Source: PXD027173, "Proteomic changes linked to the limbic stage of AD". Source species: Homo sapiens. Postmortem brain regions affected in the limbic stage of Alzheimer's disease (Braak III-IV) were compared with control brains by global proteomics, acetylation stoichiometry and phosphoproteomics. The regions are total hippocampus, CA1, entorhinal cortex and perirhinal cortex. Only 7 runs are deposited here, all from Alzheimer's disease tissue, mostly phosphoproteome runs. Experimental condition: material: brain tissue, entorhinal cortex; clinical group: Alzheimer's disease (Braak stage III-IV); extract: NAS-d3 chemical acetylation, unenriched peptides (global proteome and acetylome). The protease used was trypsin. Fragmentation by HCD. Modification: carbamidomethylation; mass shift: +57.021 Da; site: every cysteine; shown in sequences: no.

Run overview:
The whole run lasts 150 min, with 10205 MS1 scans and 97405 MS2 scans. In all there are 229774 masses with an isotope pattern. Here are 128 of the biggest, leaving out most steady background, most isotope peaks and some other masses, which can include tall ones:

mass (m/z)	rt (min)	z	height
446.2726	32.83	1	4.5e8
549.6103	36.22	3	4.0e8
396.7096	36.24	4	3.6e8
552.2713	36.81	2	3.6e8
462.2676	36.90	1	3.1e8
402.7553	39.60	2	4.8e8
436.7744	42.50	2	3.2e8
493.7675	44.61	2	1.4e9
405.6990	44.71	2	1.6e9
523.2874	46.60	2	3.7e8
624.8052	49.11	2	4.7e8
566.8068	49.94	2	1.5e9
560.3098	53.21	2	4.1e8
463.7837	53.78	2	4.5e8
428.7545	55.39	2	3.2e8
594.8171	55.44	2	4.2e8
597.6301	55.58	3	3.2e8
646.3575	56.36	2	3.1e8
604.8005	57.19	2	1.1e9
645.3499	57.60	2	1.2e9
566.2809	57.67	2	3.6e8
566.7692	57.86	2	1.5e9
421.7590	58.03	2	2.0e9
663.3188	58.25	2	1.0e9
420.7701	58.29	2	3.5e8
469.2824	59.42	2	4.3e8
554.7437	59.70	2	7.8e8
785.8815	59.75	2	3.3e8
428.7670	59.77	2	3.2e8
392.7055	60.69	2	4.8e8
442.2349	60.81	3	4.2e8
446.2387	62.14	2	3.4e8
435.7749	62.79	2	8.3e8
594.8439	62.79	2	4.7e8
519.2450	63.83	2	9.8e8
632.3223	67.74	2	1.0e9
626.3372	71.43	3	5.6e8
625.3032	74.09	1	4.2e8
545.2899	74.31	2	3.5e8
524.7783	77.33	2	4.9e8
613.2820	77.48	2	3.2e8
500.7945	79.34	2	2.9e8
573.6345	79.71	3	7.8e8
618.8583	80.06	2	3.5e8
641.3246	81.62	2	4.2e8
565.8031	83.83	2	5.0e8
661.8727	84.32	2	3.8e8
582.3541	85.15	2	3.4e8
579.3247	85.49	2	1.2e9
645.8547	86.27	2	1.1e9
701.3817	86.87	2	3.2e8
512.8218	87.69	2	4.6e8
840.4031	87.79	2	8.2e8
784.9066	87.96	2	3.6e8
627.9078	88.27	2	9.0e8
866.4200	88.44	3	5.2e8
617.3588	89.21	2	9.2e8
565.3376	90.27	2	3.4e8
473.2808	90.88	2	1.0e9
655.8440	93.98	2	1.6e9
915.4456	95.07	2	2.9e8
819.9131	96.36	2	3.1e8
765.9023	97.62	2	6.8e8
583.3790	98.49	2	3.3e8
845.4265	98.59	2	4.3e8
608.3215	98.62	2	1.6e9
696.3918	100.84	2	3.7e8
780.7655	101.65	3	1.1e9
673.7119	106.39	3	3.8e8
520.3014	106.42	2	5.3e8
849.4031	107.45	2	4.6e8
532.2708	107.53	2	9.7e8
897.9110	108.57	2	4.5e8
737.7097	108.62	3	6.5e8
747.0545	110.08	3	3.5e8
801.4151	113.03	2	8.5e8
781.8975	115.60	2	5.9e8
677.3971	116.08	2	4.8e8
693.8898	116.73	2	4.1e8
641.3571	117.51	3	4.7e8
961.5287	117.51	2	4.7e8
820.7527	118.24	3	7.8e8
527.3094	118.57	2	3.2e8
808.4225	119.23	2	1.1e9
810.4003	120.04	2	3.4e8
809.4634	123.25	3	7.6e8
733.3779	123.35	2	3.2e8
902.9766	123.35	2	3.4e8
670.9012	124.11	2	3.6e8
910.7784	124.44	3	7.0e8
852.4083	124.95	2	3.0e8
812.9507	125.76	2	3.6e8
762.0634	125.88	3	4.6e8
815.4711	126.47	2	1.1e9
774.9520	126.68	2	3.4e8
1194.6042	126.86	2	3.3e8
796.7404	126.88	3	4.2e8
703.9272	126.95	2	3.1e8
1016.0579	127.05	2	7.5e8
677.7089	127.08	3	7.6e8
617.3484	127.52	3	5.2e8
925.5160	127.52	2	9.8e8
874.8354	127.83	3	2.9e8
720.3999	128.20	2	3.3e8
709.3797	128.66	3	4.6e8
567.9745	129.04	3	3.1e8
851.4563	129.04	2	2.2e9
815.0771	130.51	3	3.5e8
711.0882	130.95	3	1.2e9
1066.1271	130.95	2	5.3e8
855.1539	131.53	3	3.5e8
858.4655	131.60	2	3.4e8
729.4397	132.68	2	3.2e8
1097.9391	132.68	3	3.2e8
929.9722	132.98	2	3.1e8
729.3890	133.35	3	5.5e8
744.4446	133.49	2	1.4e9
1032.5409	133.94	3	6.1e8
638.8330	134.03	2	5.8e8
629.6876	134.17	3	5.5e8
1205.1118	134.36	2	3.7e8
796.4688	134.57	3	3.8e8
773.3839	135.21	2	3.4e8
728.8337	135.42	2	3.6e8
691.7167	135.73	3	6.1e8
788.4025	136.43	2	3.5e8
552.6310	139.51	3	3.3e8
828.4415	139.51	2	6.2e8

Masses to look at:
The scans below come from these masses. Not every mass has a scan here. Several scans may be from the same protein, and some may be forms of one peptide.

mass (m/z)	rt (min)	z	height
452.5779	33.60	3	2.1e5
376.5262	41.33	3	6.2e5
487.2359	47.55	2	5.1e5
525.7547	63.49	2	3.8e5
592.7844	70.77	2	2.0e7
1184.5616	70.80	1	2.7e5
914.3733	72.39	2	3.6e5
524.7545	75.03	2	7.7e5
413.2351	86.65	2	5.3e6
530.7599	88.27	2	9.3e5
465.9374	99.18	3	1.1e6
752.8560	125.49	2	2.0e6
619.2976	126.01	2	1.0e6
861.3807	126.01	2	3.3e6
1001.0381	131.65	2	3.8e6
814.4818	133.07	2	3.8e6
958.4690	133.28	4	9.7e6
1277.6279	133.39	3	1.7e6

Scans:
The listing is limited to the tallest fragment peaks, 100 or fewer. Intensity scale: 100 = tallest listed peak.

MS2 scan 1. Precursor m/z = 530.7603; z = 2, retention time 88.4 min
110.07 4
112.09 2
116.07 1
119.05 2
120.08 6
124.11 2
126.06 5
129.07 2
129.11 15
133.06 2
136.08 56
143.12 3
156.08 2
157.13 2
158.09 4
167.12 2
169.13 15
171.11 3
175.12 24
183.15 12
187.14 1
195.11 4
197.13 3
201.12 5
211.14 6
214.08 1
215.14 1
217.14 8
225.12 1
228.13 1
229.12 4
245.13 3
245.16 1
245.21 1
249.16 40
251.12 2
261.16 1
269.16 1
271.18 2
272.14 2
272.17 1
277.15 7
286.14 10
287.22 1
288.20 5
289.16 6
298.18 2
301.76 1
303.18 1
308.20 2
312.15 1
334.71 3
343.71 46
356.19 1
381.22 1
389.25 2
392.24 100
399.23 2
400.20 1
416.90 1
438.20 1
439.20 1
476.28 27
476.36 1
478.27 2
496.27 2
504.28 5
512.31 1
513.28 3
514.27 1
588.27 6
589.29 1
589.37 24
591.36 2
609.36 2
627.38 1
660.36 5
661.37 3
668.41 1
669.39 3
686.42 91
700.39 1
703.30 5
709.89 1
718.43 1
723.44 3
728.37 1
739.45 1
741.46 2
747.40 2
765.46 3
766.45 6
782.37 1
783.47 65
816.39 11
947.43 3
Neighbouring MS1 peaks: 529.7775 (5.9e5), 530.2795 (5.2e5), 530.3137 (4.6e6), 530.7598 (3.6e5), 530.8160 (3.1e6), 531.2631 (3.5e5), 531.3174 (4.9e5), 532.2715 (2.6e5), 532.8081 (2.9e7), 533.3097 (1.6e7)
Peptide: LMLDSYYR (confidence 70%) / none of these (confidence 30%)
Fragment ions: imm. R-NH3 at 112.09; imm. Y at 136.08; y1-NH3+ at 158.09; y1+ at 175.12; a2+ at 217.14; b2+ at 245.13; y4+ at 588.27; y5+ at 703.30; y6+ at 816.39; y7+ at 947.43

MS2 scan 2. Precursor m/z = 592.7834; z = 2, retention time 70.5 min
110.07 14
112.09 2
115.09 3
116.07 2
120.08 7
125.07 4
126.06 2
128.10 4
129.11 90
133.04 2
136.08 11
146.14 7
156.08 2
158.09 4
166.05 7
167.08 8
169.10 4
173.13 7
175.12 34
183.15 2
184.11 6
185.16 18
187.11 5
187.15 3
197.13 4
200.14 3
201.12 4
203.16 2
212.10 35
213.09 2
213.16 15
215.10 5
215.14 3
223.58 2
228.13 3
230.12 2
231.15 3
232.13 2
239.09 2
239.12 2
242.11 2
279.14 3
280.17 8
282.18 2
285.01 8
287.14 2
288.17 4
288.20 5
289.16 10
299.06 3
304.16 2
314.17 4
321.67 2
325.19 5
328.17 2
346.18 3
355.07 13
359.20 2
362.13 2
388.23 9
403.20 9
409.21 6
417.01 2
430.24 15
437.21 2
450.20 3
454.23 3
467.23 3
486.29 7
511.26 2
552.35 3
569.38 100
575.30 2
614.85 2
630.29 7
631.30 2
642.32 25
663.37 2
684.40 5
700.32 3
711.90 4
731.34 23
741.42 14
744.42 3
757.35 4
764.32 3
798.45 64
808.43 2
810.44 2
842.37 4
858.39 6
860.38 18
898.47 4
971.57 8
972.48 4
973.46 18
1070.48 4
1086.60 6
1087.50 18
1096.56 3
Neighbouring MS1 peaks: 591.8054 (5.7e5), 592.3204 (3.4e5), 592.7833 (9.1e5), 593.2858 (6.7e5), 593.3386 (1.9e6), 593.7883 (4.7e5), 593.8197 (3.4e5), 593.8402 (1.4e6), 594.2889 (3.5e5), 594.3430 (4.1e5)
Peptide: PNLETYYER (confidence 99%)
Fragment ions: imm. R-NH3 at 112.09; imm. Y at 136.08; y1-NH3+ at 158.09; y1+ at 175.12; a2+ at 184.11; b2+ at 212.10; y2-NH3+ at 287.14; y2+ at 304.16; b3+ at 325.19; b4-NH3+ at 437.21; y3-NH3+ at 450.20; b4+ at 454.23; y3+ at 467.23; y4+ at 630.29; y5+ at 731.34; y6-H2O+ at 842.37; y6+ at 860.38; y7+ at 973.46; y8-NH3+ at 1070.48; y8+ at 1087.50

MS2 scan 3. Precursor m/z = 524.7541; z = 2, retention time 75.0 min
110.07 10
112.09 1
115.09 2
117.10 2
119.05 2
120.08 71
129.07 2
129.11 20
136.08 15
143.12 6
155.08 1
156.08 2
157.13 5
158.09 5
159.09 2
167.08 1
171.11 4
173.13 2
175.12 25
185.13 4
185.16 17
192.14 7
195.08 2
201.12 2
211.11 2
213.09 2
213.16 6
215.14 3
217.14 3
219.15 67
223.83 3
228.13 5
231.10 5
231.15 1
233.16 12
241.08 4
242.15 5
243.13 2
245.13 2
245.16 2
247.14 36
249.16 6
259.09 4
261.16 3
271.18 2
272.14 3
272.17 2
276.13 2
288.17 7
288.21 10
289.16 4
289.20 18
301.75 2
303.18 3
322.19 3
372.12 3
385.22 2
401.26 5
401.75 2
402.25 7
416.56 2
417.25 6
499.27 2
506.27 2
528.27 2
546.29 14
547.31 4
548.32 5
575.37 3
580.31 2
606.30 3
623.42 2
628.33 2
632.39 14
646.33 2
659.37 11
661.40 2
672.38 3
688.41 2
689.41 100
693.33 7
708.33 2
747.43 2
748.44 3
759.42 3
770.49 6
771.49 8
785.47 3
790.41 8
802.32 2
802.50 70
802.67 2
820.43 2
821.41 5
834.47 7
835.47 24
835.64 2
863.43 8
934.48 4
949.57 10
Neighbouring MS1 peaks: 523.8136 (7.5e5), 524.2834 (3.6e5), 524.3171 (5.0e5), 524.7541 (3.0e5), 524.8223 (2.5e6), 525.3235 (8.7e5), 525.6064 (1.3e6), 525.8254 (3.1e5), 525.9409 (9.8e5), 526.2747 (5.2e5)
Peptide: EEMLEEIR (confidence 90%)
Fragment ions: imm. R-NH3 at 112.09; y1-NH3+ at 158.09; y1+ at 175.12; a2+ at 231.10; b2-H2O+ at 241.08; b2+ at 259.09; y2-NH3+ at 271.18; y2+ at 288.21; b3-H2O+ at 372.12; y3+ at 417.25; y4-H2O+ at 528.27; y4+ at 546.29; y5+ at 659.37; y6+ at 790.41

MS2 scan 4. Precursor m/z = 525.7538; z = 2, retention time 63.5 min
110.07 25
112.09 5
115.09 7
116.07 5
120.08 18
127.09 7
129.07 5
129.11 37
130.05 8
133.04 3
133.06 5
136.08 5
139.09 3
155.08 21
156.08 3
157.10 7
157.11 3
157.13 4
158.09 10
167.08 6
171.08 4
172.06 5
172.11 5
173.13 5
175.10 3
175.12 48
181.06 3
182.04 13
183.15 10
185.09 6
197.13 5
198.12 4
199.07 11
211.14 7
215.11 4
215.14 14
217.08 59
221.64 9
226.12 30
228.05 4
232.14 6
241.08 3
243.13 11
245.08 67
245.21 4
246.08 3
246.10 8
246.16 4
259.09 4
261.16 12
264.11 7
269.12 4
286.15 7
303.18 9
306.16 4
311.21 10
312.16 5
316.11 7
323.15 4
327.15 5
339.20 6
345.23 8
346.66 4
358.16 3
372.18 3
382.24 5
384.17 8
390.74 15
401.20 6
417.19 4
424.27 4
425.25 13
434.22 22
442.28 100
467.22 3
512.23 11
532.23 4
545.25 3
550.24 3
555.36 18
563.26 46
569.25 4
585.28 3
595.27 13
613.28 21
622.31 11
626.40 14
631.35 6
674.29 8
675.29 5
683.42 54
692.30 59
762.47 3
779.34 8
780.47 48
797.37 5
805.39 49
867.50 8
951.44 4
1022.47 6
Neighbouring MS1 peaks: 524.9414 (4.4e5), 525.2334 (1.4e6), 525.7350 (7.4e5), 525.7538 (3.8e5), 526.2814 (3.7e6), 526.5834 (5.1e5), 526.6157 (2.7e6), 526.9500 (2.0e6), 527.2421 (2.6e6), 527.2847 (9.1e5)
Peptide: no peptide assigned

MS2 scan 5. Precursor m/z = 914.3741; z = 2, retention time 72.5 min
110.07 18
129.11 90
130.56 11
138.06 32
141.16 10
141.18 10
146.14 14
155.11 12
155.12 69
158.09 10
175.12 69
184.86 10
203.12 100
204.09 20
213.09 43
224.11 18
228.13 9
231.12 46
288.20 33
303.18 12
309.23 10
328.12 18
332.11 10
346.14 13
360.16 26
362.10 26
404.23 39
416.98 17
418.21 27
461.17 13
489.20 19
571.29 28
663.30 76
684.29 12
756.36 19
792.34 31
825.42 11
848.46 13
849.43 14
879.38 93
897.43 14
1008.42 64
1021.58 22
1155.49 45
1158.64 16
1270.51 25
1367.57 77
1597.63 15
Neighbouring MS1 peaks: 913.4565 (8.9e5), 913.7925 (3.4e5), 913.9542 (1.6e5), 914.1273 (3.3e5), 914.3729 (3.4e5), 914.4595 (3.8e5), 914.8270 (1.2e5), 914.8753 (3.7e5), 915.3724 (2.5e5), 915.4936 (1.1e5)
Peptide: VMDDPDFESEGSDTQR (confidence 99%)
Fragment ions: y1-NH3+ at 158.09; y1+ at 175.12; a2+ at 203.12; internal DP at 213.09; b2+ at 231.12; y2+ at 303.18; b3+ at 346.14; internal PDF at 360.16; internal MDD at 362.10; y3+ at 404.23; b4+ at 461.17; internal PDFE at 489.20; y6+ at 663.30; y12++ at 684.29; y7+ at 792.34; y8+ at 879.38; y9+ at 1008.42; y10+ at 1155.49; y11+ at 1270.51; y12+ at 1367.57; y14+ at 1597.63

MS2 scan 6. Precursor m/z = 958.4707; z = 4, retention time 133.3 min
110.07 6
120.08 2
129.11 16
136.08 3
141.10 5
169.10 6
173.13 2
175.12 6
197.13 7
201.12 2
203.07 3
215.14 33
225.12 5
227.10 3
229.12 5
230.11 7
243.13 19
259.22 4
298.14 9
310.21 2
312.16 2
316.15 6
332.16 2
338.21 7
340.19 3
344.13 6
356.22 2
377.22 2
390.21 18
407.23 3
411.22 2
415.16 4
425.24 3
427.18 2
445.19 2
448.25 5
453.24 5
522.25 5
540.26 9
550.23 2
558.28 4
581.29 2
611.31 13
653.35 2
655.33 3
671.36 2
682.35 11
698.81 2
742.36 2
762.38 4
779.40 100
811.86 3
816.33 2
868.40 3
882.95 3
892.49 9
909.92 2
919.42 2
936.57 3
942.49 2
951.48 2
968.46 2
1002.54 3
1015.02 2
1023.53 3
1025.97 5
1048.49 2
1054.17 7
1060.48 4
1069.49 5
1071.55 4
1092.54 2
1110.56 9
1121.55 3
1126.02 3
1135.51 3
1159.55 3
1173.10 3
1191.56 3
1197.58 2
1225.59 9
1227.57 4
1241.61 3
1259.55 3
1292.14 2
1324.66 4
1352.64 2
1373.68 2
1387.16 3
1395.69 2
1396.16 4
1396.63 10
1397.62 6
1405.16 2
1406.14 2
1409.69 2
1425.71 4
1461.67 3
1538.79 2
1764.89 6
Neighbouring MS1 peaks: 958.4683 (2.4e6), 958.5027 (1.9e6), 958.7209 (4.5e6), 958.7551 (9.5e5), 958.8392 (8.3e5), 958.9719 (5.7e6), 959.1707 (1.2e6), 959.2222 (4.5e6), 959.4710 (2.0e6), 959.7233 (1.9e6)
Peptide: ELLDSLPMDAYTHGCILHPELTVDSMIPAYATTR (confidence 99%)
Fragment ions: imm. H at 110.07; imm. Y at 136.08; internal PA-CO at 141.10; internal PA at 169.10; internal SL-CO at 173.13; y1+ at 175.12; internal SL at 201.12; internal DS at 203.07; a2+ at 215.14; b2-H2O+ at 225.12; internal PE at 227.10; internal LD at 229.12; b2+ at 243.13; internal LDS-H2O at 298.14; internal LDS at 316.15; internal PAY at 332.16; b3-H2O+ at 338.21; internal PEL at 340.19; internal PMD at 344.13; b3+ at 356.22; y3+ at 377.22; y7++ at 390.21; internal PMDA at 415.16; y4+ at 448.25; b4-H2O+ at 453.24; b5-H2O+ at 540.26; b5+ at 558.28; y5+ at 611.31; b6-H2O+ at 653.35; internal PELTVD at 655.33; b6+ at 671.36; y6+ at 682.35; y7-NH3+ at 762.38; y7+ at 779.40; y16++ at 882.95; y8+ at 892.49; y17++ at 951.48; y9+ at 1023.53; y28+++ at 1054.17; y10+ at 1110.56; y11+ at 1225.59; y22++ at 1241.61; y23++ at 1292.14; y12+ at 1324.66; y13+ at 1425.71; y14+ at 1538.79; y16+ at 1764.89

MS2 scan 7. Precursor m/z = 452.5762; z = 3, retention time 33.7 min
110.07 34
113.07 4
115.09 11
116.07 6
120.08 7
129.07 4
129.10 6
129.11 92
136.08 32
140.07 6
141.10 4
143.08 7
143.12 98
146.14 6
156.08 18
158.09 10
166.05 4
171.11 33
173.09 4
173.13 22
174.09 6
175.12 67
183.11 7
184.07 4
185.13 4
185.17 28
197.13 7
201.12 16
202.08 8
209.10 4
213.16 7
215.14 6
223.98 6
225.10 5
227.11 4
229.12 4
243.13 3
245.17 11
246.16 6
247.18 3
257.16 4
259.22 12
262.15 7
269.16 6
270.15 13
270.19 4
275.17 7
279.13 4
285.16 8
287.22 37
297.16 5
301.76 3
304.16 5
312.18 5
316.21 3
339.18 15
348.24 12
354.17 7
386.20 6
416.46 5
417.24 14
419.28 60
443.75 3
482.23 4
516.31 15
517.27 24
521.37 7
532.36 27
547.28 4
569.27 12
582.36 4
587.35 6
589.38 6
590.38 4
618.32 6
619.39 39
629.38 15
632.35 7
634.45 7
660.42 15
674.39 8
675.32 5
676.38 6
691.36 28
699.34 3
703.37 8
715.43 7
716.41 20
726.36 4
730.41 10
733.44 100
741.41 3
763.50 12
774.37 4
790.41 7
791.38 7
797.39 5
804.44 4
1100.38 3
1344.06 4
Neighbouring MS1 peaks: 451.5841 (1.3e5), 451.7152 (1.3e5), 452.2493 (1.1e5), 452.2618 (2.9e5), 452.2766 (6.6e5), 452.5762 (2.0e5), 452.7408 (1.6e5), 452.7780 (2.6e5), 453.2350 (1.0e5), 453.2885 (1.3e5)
Peptide: unassigned

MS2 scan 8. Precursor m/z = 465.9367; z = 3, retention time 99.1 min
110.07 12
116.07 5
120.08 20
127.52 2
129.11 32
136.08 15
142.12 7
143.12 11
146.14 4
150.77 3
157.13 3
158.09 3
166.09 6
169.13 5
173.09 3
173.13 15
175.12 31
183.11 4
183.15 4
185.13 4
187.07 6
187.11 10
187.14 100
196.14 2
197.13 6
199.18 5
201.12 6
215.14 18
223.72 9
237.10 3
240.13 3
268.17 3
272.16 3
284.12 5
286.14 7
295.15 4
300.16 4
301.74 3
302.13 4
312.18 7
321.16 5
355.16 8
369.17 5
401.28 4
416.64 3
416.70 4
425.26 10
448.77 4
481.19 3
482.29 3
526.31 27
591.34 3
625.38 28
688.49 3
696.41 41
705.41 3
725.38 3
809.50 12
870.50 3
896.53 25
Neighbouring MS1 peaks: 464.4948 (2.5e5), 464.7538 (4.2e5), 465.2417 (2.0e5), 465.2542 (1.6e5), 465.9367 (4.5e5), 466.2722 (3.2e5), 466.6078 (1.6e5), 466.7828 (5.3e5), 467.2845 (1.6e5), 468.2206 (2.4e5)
Peptide: TLADVSLAVTLHR (confidence 99%)
Fragment ions: imm. H at 110.07; internal LA-CO at 157.13; y1-NH3+ at 158.09; internal SL-CO at 173.13; y1+ at 175.12; internal SL-H2O at 183.11; internal LA at 185.13; internal AD at 187.07; internal VS at 187.11; a2+ at 187.14; b2-H2O+ at 197.13; internal SL at 201.12; b2+ at 215.14; b3-H2O+ at 268.17; internal SLA at 272.16; internal DVS-H2O at 284.12; internal ADV at 286.14; y2-NH3+ at 295.15; internal LAD at 300.16; internal DVS at 302.13; y2+ at 312.18; y3+ at 425.26; y8++ at 448.77; y4+ at 526.31; y11++ at 591.34; y5+ at 625.38; y6+ at 696.41; y7+ at 809.50; b9+ at 870.50; y8+ at 896.53

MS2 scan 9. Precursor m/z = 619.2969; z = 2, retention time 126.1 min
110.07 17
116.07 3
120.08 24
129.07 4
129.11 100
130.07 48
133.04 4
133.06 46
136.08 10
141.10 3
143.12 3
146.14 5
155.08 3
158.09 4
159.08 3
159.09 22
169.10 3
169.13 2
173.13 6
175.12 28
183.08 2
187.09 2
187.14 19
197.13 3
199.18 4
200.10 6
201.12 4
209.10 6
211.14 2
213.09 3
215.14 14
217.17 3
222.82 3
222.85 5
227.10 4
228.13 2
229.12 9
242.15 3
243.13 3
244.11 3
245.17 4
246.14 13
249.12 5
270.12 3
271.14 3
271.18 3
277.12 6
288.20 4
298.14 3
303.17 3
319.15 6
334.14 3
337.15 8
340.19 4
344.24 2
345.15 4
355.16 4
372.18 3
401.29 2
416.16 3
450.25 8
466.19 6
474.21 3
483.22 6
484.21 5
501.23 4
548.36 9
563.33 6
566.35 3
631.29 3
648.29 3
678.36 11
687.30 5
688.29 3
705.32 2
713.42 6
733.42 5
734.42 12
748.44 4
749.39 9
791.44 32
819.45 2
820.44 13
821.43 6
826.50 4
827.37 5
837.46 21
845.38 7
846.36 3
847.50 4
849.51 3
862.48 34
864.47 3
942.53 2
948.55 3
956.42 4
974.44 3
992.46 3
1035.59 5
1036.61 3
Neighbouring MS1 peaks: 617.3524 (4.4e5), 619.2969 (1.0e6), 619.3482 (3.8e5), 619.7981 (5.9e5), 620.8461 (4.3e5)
Peptide: QAATEFGWTLN (confidence 99%)
Fragment ions: imm. F at 120.08; y1+ at 133.06; imm. W at 159.09; b2-NH3+ at 183.08; b2+ at 200.10; y2-H2O+ at 228.13; y2-NH3+ at 229.12; y2+ at 246.14; b3+ at 271.14; internal EFG at 334.14; internal GWT at 345.15; b4-NH3+ at 355.16; b4+ at 372.18; b5-H2O+ at 483.22; b5-NH3+ at 484.21; b5+ at 501.23; b6+ at 648.29; b7-H2O+ at 687.30; b7-NH3+ at 688.29; b7+ at 705.32; b9-H2O+ at 974.44; b9+ at 992.46

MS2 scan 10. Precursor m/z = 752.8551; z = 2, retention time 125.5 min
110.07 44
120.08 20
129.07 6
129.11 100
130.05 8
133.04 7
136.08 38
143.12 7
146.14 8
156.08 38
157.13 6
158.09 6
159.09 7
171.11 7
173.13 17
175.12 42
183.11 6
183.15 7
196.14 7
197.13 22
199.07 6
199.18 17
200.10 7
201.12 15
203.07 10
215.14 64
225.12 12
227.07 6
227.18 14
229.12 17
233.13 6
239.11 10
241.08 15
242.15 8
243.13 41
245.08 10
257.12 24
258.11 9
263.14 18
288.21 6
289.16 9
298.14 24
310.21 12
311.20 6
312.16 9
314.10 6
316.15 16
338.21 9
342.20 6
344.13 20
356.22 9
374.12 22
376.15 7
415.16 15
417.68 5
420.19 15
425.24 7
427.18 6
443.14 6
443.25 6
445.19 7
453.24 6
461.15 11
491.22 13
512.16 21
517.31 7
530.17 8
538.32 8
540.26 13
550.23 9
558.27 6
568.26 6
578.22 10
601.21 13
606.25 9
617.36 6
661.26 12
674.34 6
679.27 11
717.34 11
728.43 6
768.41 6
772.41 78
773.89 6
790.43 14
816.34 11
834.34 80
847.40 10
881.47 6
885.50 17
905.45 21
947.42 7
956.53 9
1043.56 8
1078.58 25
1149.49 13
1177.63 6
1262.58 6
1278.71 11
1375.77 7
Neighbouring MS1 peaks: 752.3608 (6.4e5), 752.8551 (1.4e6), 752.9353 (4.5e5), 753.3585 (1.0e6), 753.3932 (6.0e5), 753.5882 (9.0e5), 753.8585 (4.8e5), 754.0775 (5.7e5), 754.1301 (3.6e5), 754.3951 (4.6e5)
Compared with scan 6, the neutral mass is about 2326.16 Da lighter. Shared peaks include that scan's b2+, b3+ and b5+.
Peptide: ELLDSLPMDAYTH (confidence 99%)
Fragment ions: imm. H at 110.07; imm. Y at 136.08; y1+ at 156.08; a2+ at 215.14; b2-H2O+ at 225.12; y2-H2O+ at 239.11; b2+ at 243.13; y2+ at 257.12; internal LDS-H2O at 298.14; internal LDS at 316.15; b3-H2O+ at 338.21; internal LLD at 342.20; internal PMD at 344.13; b3+ at 356.22; y7++ at 417.68; y3+ at 420.19; b4-H2O+ at 453.24; y4+ at 491.22; b5-H2O+ at 540.26; b5+ at 558.27; y5+ at 606.25; internal PMDAYT at 679.27; b7+ at 768.41; y7-H2O+ at 816.34; y7+ at 834.34; y8+ at 947.42; y10+ at 1149.49; y11+ at 1262.58

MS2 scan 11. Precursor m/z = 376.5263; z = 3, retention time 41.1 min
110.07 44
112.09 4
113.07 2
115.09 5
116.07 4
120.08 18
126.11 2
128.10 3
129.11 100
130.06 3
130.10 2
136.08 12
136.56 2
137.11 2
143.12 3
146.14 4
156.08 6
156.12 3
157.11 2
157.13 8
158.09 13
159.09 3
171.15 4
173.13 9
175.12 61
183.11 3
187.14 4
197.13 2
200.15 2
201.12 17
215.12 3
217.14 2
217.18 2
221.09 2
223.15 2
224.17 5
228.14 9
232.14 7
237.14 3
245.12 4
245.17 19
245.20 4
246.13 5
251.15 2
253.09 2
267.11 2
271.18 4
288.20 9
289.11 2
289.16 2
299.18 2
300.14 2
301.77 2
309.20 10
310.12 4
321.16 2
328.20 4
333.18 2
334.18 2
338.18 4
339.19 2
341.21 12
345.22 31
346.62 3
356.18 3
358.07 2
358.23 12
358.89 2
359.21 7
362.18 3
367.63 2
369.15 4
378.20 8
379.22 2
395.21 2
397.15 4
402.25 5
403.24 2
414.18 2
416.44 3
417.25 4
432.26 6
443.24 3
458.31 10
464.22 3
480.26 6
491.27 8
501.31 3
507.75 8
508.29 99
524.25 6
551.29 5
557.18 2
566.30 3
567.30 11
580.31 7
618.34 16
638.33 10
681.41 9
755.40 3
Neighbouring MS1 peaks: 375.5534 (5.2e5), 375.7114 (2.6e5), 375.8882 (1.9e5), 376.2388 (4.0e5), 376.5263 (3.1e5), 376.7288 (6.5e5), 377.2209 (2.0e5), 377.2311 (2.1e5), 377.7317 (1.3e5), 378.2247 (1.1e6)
Peptide: LSGDHCIIGR (confidence 99%)
Fragment ions: imm. H at 110.07; imm. R-NH3 at 112.09; y1-H2O+ at 157.11; y1-NH3+ at 158.09; y1-NH3+ isotope at 159.09; a2+ at 173.13; y1+ at 175.12; b2-H2O+ at 183.11; b2+ at 201.12; y2-NH3+ at 215.12; y2+ at 232.14; y3-NH3+ at 328.20; y3+ at 345.22; y6++ at 378.20; internal SGDH at 397.15; y4+ at 458.31; y8++ at 464.22; y9++ at 507.75; y5+ at 618.34; y6+ at 755.40

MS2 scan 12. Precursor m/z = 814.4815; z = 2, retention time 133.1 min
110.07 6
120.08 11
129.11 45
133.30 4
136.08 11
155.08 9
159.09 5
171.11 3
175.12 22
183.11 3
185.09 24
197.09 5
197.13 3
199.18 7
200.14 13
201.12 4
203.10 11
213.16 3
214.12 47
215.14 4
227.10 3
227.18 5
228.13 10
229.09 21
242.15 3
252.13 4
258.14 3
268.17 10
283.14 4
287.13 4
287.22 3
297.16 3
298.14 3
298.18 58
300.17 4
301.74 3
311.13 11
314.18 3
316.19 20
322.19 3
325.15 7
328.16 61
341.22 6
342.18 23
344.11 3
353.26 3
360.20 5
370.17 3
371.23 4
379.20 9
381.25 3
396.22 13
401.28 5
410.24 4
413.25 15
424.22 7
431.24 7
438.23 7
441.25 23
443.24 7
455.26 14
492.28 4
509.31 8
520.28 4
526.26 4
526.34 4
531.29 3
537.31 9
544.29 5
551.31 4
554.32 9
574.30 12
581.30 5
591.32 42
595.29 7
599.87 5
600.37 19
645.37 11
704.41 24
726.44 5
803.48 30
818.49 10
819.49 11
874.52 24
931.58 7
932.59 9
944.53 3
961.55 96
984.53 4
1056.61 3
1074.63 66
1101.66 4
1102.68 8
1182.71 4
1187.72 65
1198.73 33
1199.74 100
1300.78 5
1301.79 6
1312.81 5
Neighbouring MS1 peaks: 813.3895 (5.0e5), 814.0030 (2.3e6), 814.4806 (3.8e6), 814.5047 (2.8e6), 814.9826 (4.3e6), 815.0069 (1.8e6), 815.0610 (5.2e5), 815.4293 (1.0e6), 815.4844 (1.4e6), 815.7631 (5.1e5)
Peptide: VNNILISAVLPTAFR (confidence 99%)
Fragment ions: imm. F at 120.08; internal AV at 171.11; y1+ at 175.12; internal IS-H2O at 183.11; b2-NH3+ at 197.09; internal IL-CO at 199.18; internal NI-CO at 200.14; internal IS at 201.12; internal VL at 213.16; b2+ at 214.12; internal IL at 227.18; internal NI at 228.13; internal NN at 229.09; internal SAV at 258.14; a3+ at 300.17; b3-NH3+ at 311.13; y2+ at 322.19; b3+ at 328.16; internal NIL at 341.22; internal NNI at 342.18; internal ISAV at 371.23; internal AVLP at 381.25; a4+ at 413.25; b4-NH3+ at 424.22; b4+ at 441.25; internal NNIL at 455.26; a5+ at 526.34; b5-NH3+ at 537.31; b5+ at 554.32; y5-NH3+ at 574.30; y5+ at 591.32; y6+ at 704.41; y7+ at 803.48; y8+ at 874.52; y9-NH3+ at 944.53; y9+ at 961.55; y10-H2O+ at 1056.61; y10+ at 1074.63; y11+ at 1187.72

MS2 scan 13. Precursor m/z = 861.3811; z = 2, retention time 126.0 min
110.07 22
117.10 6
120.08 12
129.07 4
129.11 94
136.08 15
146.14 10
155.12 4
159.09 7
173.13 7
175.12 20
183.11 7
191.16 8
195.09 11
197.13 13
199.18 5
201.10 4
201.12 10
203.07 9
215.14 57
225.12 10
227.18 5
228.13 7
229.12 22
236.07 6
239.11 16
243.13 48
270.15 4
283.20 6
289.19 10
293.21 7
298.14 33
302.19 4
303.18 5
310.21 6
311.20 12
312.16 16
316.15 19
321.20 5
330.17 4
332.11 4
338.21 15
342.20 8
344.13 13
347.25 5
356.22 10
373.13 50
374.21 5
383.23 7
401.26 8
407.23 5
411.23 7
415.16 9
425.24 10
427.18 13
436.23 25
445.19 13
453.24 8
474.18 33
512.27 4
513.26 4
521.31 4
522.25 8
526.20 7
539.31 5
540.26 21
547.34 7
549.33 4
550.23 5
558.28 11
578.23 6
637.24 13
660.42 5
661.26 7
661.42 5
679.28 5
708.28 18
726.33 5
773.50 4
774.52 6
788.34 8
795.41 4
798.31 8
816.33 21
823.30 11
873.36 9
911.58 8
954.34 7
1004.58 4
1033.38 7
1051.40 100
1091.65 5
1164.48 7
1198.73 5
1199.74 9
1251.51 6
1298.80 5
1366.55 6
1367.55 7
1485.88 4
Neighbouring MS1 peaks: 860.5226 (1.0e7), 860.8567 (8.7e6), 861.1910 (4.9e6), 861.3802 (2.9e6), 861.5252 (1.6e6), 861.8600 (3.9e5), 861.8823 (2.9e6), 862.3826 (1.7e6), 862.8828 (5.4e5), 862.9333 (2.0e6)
Compared with scan 10, the neutral mass is about 217.05 Da heavier. Recurring here: that scan's b2+, b3+ and b5+. Shifted by that mass: that scan's y1+ to 373.13 (y3+ here), y2+ to 474.18 (y4+ here), y3+ to 637.24 (y5+ here), y4+ to 708.28 (y6+ here), y5+ to 823.30 (y7+ here).
Peptide: ELLDSLPMDAYTHGC (confidence 99%)
Fragment ions: imm. H at 110.07; imm. Y at 136.08; internal SL-CO at 173.13; internal SL-H2O at 183.11; internal HG at 195.09; internal LL-CO at 199.18; internal SL at 201.12; internal DS at 203.07; a2+ at 215.14; b2-H2O+ at 225.12; internal LL at 227.18; internal LD at 229.12; y2+ at 236.07; internal TH at 239.11; b2+ at 243.13; internal LDS-H2O at 298.14; internal LDS at 316.15; b3-H2O+ at 338.21; internal LLD at 342.20; internal PMD at 344.13; b3+ at 356.22; y3+ at 373.13; internal PMDA at 415.16; b4-H2O+ at 453.24; y4+ at 474.18; y9++ at 526.20; b5-H2O+ at 540.26; b5+ at 558.28; internal PMDAY at 578.23; y5+ at 637.24; internal PMDAYT at 679.28; y6+ at 708.28; y7+ at 823.30; y8+ at 954.34; y9-H2O+ at 1033.38; y9+ at 1051.40; y10+ at 1164.48; y11+ at 1251.51; y12+ at 1366.55; y12+ isotope at 1367.55

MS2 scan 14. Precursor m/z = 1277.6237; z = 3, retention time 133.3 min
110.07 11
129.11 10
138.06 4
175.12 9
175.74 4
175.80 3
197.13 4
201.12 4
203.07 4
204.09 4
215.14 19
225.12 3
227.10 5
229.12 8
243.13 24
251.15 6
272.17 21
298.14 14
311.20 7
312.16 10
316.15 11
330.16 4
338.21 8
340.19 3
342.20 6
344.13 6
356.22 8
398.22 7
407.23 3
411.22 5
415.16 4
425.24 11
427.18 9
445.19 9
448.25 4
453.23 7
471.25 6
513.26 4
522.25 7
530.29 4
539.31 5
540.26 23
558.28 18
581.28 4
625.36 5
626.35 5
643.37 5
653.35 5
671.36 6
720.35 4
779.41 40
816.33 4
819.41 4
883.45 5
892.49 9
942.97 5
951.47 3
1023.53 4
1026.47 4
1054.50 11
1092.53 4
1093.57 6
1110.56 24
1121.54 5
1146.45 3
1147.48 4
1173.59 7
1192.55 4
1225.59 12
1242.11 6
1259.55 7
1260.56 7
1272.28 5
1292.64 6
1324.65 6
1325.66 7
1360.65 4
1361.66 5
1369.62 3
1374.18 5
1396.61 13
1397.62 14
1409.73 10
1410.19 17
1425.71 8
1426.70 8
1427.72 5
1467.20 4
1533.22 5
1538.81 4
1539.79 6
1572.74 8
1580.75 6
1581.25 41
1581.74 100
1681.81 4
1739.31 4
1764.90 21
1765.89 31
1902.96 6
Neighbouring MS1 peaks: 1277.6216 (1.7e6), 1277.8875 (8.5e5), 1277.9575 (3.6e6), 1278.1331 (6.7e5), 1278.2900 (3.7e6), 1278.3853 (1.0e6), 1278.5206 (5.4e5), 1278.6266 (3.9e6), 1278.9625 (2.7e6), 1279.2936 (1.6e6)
The same neutral mass as scan 6, in a different charge state and at about the same time. Recurring here: scan 6's y8+, y9+, y10+, y11+, y12+, y13+, y16+ and y17++.
Peptide: ELLDSLPMDAYTHGCILHPELTVDSMIPAYATTR (confidence 99%)
Fragment ions: imm. H at 110.07; y1+ at 175.12; a2+ at 215.14; b2-H2O+ at 225.12; b2+ at 243.13; internal LDS-H2O at 298.14; internal LDS at 316.15; b3-H2O+ at 338.21; internal PEL at 340.19; internal LLD at 342.20; internal PMD at 344.13; b3+ at 356.22; internal PMDA at 415.16; y4+ at 448.25; b4-H2O+ at 453.23; b4+ at 471.25; b5-H2O+ at 540.26; b5+ at 558.28; a6+ at 643.37; b6-H2O+ at 653.35; b6+ at 671.36; y7+ at 779.41; y8+ at 892.49; y17++ at 951.47; y9+ at 1023.53; y10+ at 1110.56; y11+ at 1225.59; y12+ at 1324.65; y12+ isotope at 1325.66; y13+ at 1425.71; y13+ isotope at 1426.70; y28++ at 1580.75; y16+ at 1764.90; y16+ isotope at 1765.89

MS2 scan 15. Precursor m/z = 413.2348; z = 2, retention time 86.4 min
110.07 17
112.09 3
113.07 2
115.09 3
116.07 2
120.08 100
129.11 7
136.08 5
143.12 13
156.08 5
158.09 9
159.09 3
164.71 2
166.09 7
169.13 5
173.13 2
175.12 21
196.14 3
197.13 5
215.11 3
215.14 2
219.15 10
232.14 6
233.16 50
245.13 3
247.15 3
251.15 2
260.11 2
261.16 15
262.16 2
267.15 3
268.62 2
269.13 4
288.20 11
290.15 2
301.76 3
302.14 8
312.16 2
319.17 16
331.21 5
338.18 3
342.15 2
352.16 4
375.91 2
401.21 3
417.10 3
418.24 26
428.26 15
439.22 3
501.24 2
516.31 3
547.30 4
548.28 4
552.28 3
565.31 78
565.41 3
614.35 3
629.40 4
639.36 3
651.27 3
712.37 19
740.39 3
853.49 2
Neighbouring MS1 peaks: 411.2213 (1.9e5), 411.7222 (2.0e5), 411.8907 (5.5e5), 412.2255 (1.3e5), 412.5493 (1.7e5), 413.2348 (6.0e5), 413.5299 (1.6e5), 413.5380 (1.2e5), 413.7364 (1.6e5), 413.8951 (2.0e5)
Peptide: LFFVGSR (confidence 90%)
Fragment ions: imm. R-NH3 at 112.09; imm. F at 120.08; y1-NH3+ at 158.09; y1+ at 175.12; internal FV-CO at 219.15; a2+ at 233.16; y2-NH3+ at 245.13; internal FV at 247.15; b2+ at 261.16; y3-NH3+ at 302.14; y3+ at 319.17; y4-NH3+ at 401.21; y4+ at 418.24; y5-H2O+ at 547.30; y5-NH3+ at 548.28; y5+ at 565.31; y6+ at 712.37

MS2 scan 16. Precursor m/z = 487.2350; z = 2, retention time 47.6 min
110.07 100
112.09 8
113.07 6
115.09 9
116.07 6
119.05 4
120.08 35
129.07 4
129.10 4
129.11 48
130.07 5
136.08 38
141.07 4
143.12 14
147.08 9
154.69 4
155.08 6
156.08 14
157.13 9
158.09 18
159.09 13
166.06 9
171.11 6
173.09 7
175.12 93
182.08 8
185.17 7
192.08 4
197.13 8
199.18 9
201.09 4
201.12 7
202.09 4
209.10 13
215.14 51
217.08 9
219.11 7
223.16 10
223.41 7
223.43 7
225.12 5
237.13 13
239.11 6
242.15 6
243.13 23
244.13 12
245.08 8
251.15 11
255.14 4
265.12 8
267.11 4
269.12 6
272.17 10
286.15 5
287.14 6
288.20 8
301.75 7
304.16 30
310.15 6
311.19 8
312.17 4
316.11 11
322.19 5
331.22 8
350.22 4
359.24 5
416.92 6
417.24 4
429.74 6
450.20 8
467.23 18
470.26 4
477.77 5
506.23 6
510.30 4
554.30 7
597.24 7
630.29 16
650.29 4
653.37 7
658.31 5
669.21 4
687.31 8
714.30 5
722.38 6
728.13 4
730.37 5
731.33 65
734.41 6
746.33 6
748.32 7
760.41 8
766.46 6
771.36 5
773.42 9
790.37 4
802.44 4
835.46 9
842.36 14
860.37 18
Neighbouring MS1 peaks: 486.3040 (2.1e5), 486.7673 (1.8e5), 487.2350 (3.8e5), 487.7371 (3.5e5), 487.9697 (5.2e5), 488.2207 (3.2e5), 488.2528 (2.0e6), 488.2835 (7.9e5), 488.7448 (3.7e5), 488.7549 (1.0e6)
Compared with scan 2, this peptide measures about 211.10 Da lighter. Shared peaks include scan 2's y1+, y2+, y3+, y4+, y5+ and y6+. Shifted by that mass: scan 2's b4+ to 243.13 (b2+ here).
Peptide: LETYYER (confidence 99%)
Fragment ions: imm. R-NH3 at 112.09; imm. Y at 136.08; y1-NH3+ at 158.09; y1+ at 175.12; a2+ at 215.14; b2-H2O+ at 225.12; b2+ at 243.13; y2-H2O+ at 286.15; y2-NH3+ at 287.14; y2+ at 304.16; y3-NH3+ at 450.20; y3+ at 467.23; y4+ at 630.29; y5-NH3+ at 714.30; y5+ at 731.33; y6-H2O+ at 842.36; y6+ at 860.37

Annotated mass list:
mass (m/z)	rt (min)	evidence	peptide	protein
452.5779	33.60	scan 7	unknown	-
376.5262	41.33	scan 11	LSGDHCIIGR	SOD1
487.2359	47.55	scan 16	LETYYER	GDAP1
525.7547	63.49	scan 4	unknown	-
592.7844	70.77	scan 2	PNLETYYER	GDAP1
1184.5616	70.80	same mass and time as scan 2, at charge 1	PNLETYYER	GDAP1
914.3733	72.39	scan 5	VMDDPDFESEGSDTQR	RABL6
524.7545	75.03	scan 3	EEMLEEIR	LRRFIP1
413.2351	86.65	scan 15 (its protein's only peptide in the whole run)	LFFVGSR	SLC7A5 (or a close relative) (rests on one peptide)
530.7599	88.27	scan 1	LMLDSYYR (uncertain)	MTMR1, if the peptide is right
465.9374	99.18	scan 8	TLADVSLAVTLHR	GDAP1
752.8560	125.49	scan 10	ELLDSLPMDAYTH	GDAP1
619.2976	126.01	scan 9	QAATEFGWTLN	PGD
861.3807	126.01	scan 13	ELLDSLPMDAYTHGC	GDAP1
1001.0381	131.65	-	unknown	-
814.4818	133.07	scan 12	VNNILISAVLPTAFR	GDAP1
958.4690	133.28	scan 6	ELLDSLPMDAYTHGCILHPELTVDSMIPAYATTR	GDAP1
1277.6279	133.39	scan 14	ELLDSLPMDAYTHGCILHPELTVDSMIPAYATTR	GDAP1

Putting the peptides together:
- Scans 2, 6, 8, 10, 12, 13, 14 and 16: 7 peptides of Ganglioside-induced differentiation-associated protein 1 (GDAP1, Q8TB36). These scans cover residues 126-159, 245-257, 274-282 and 296-310 of its 358 residues.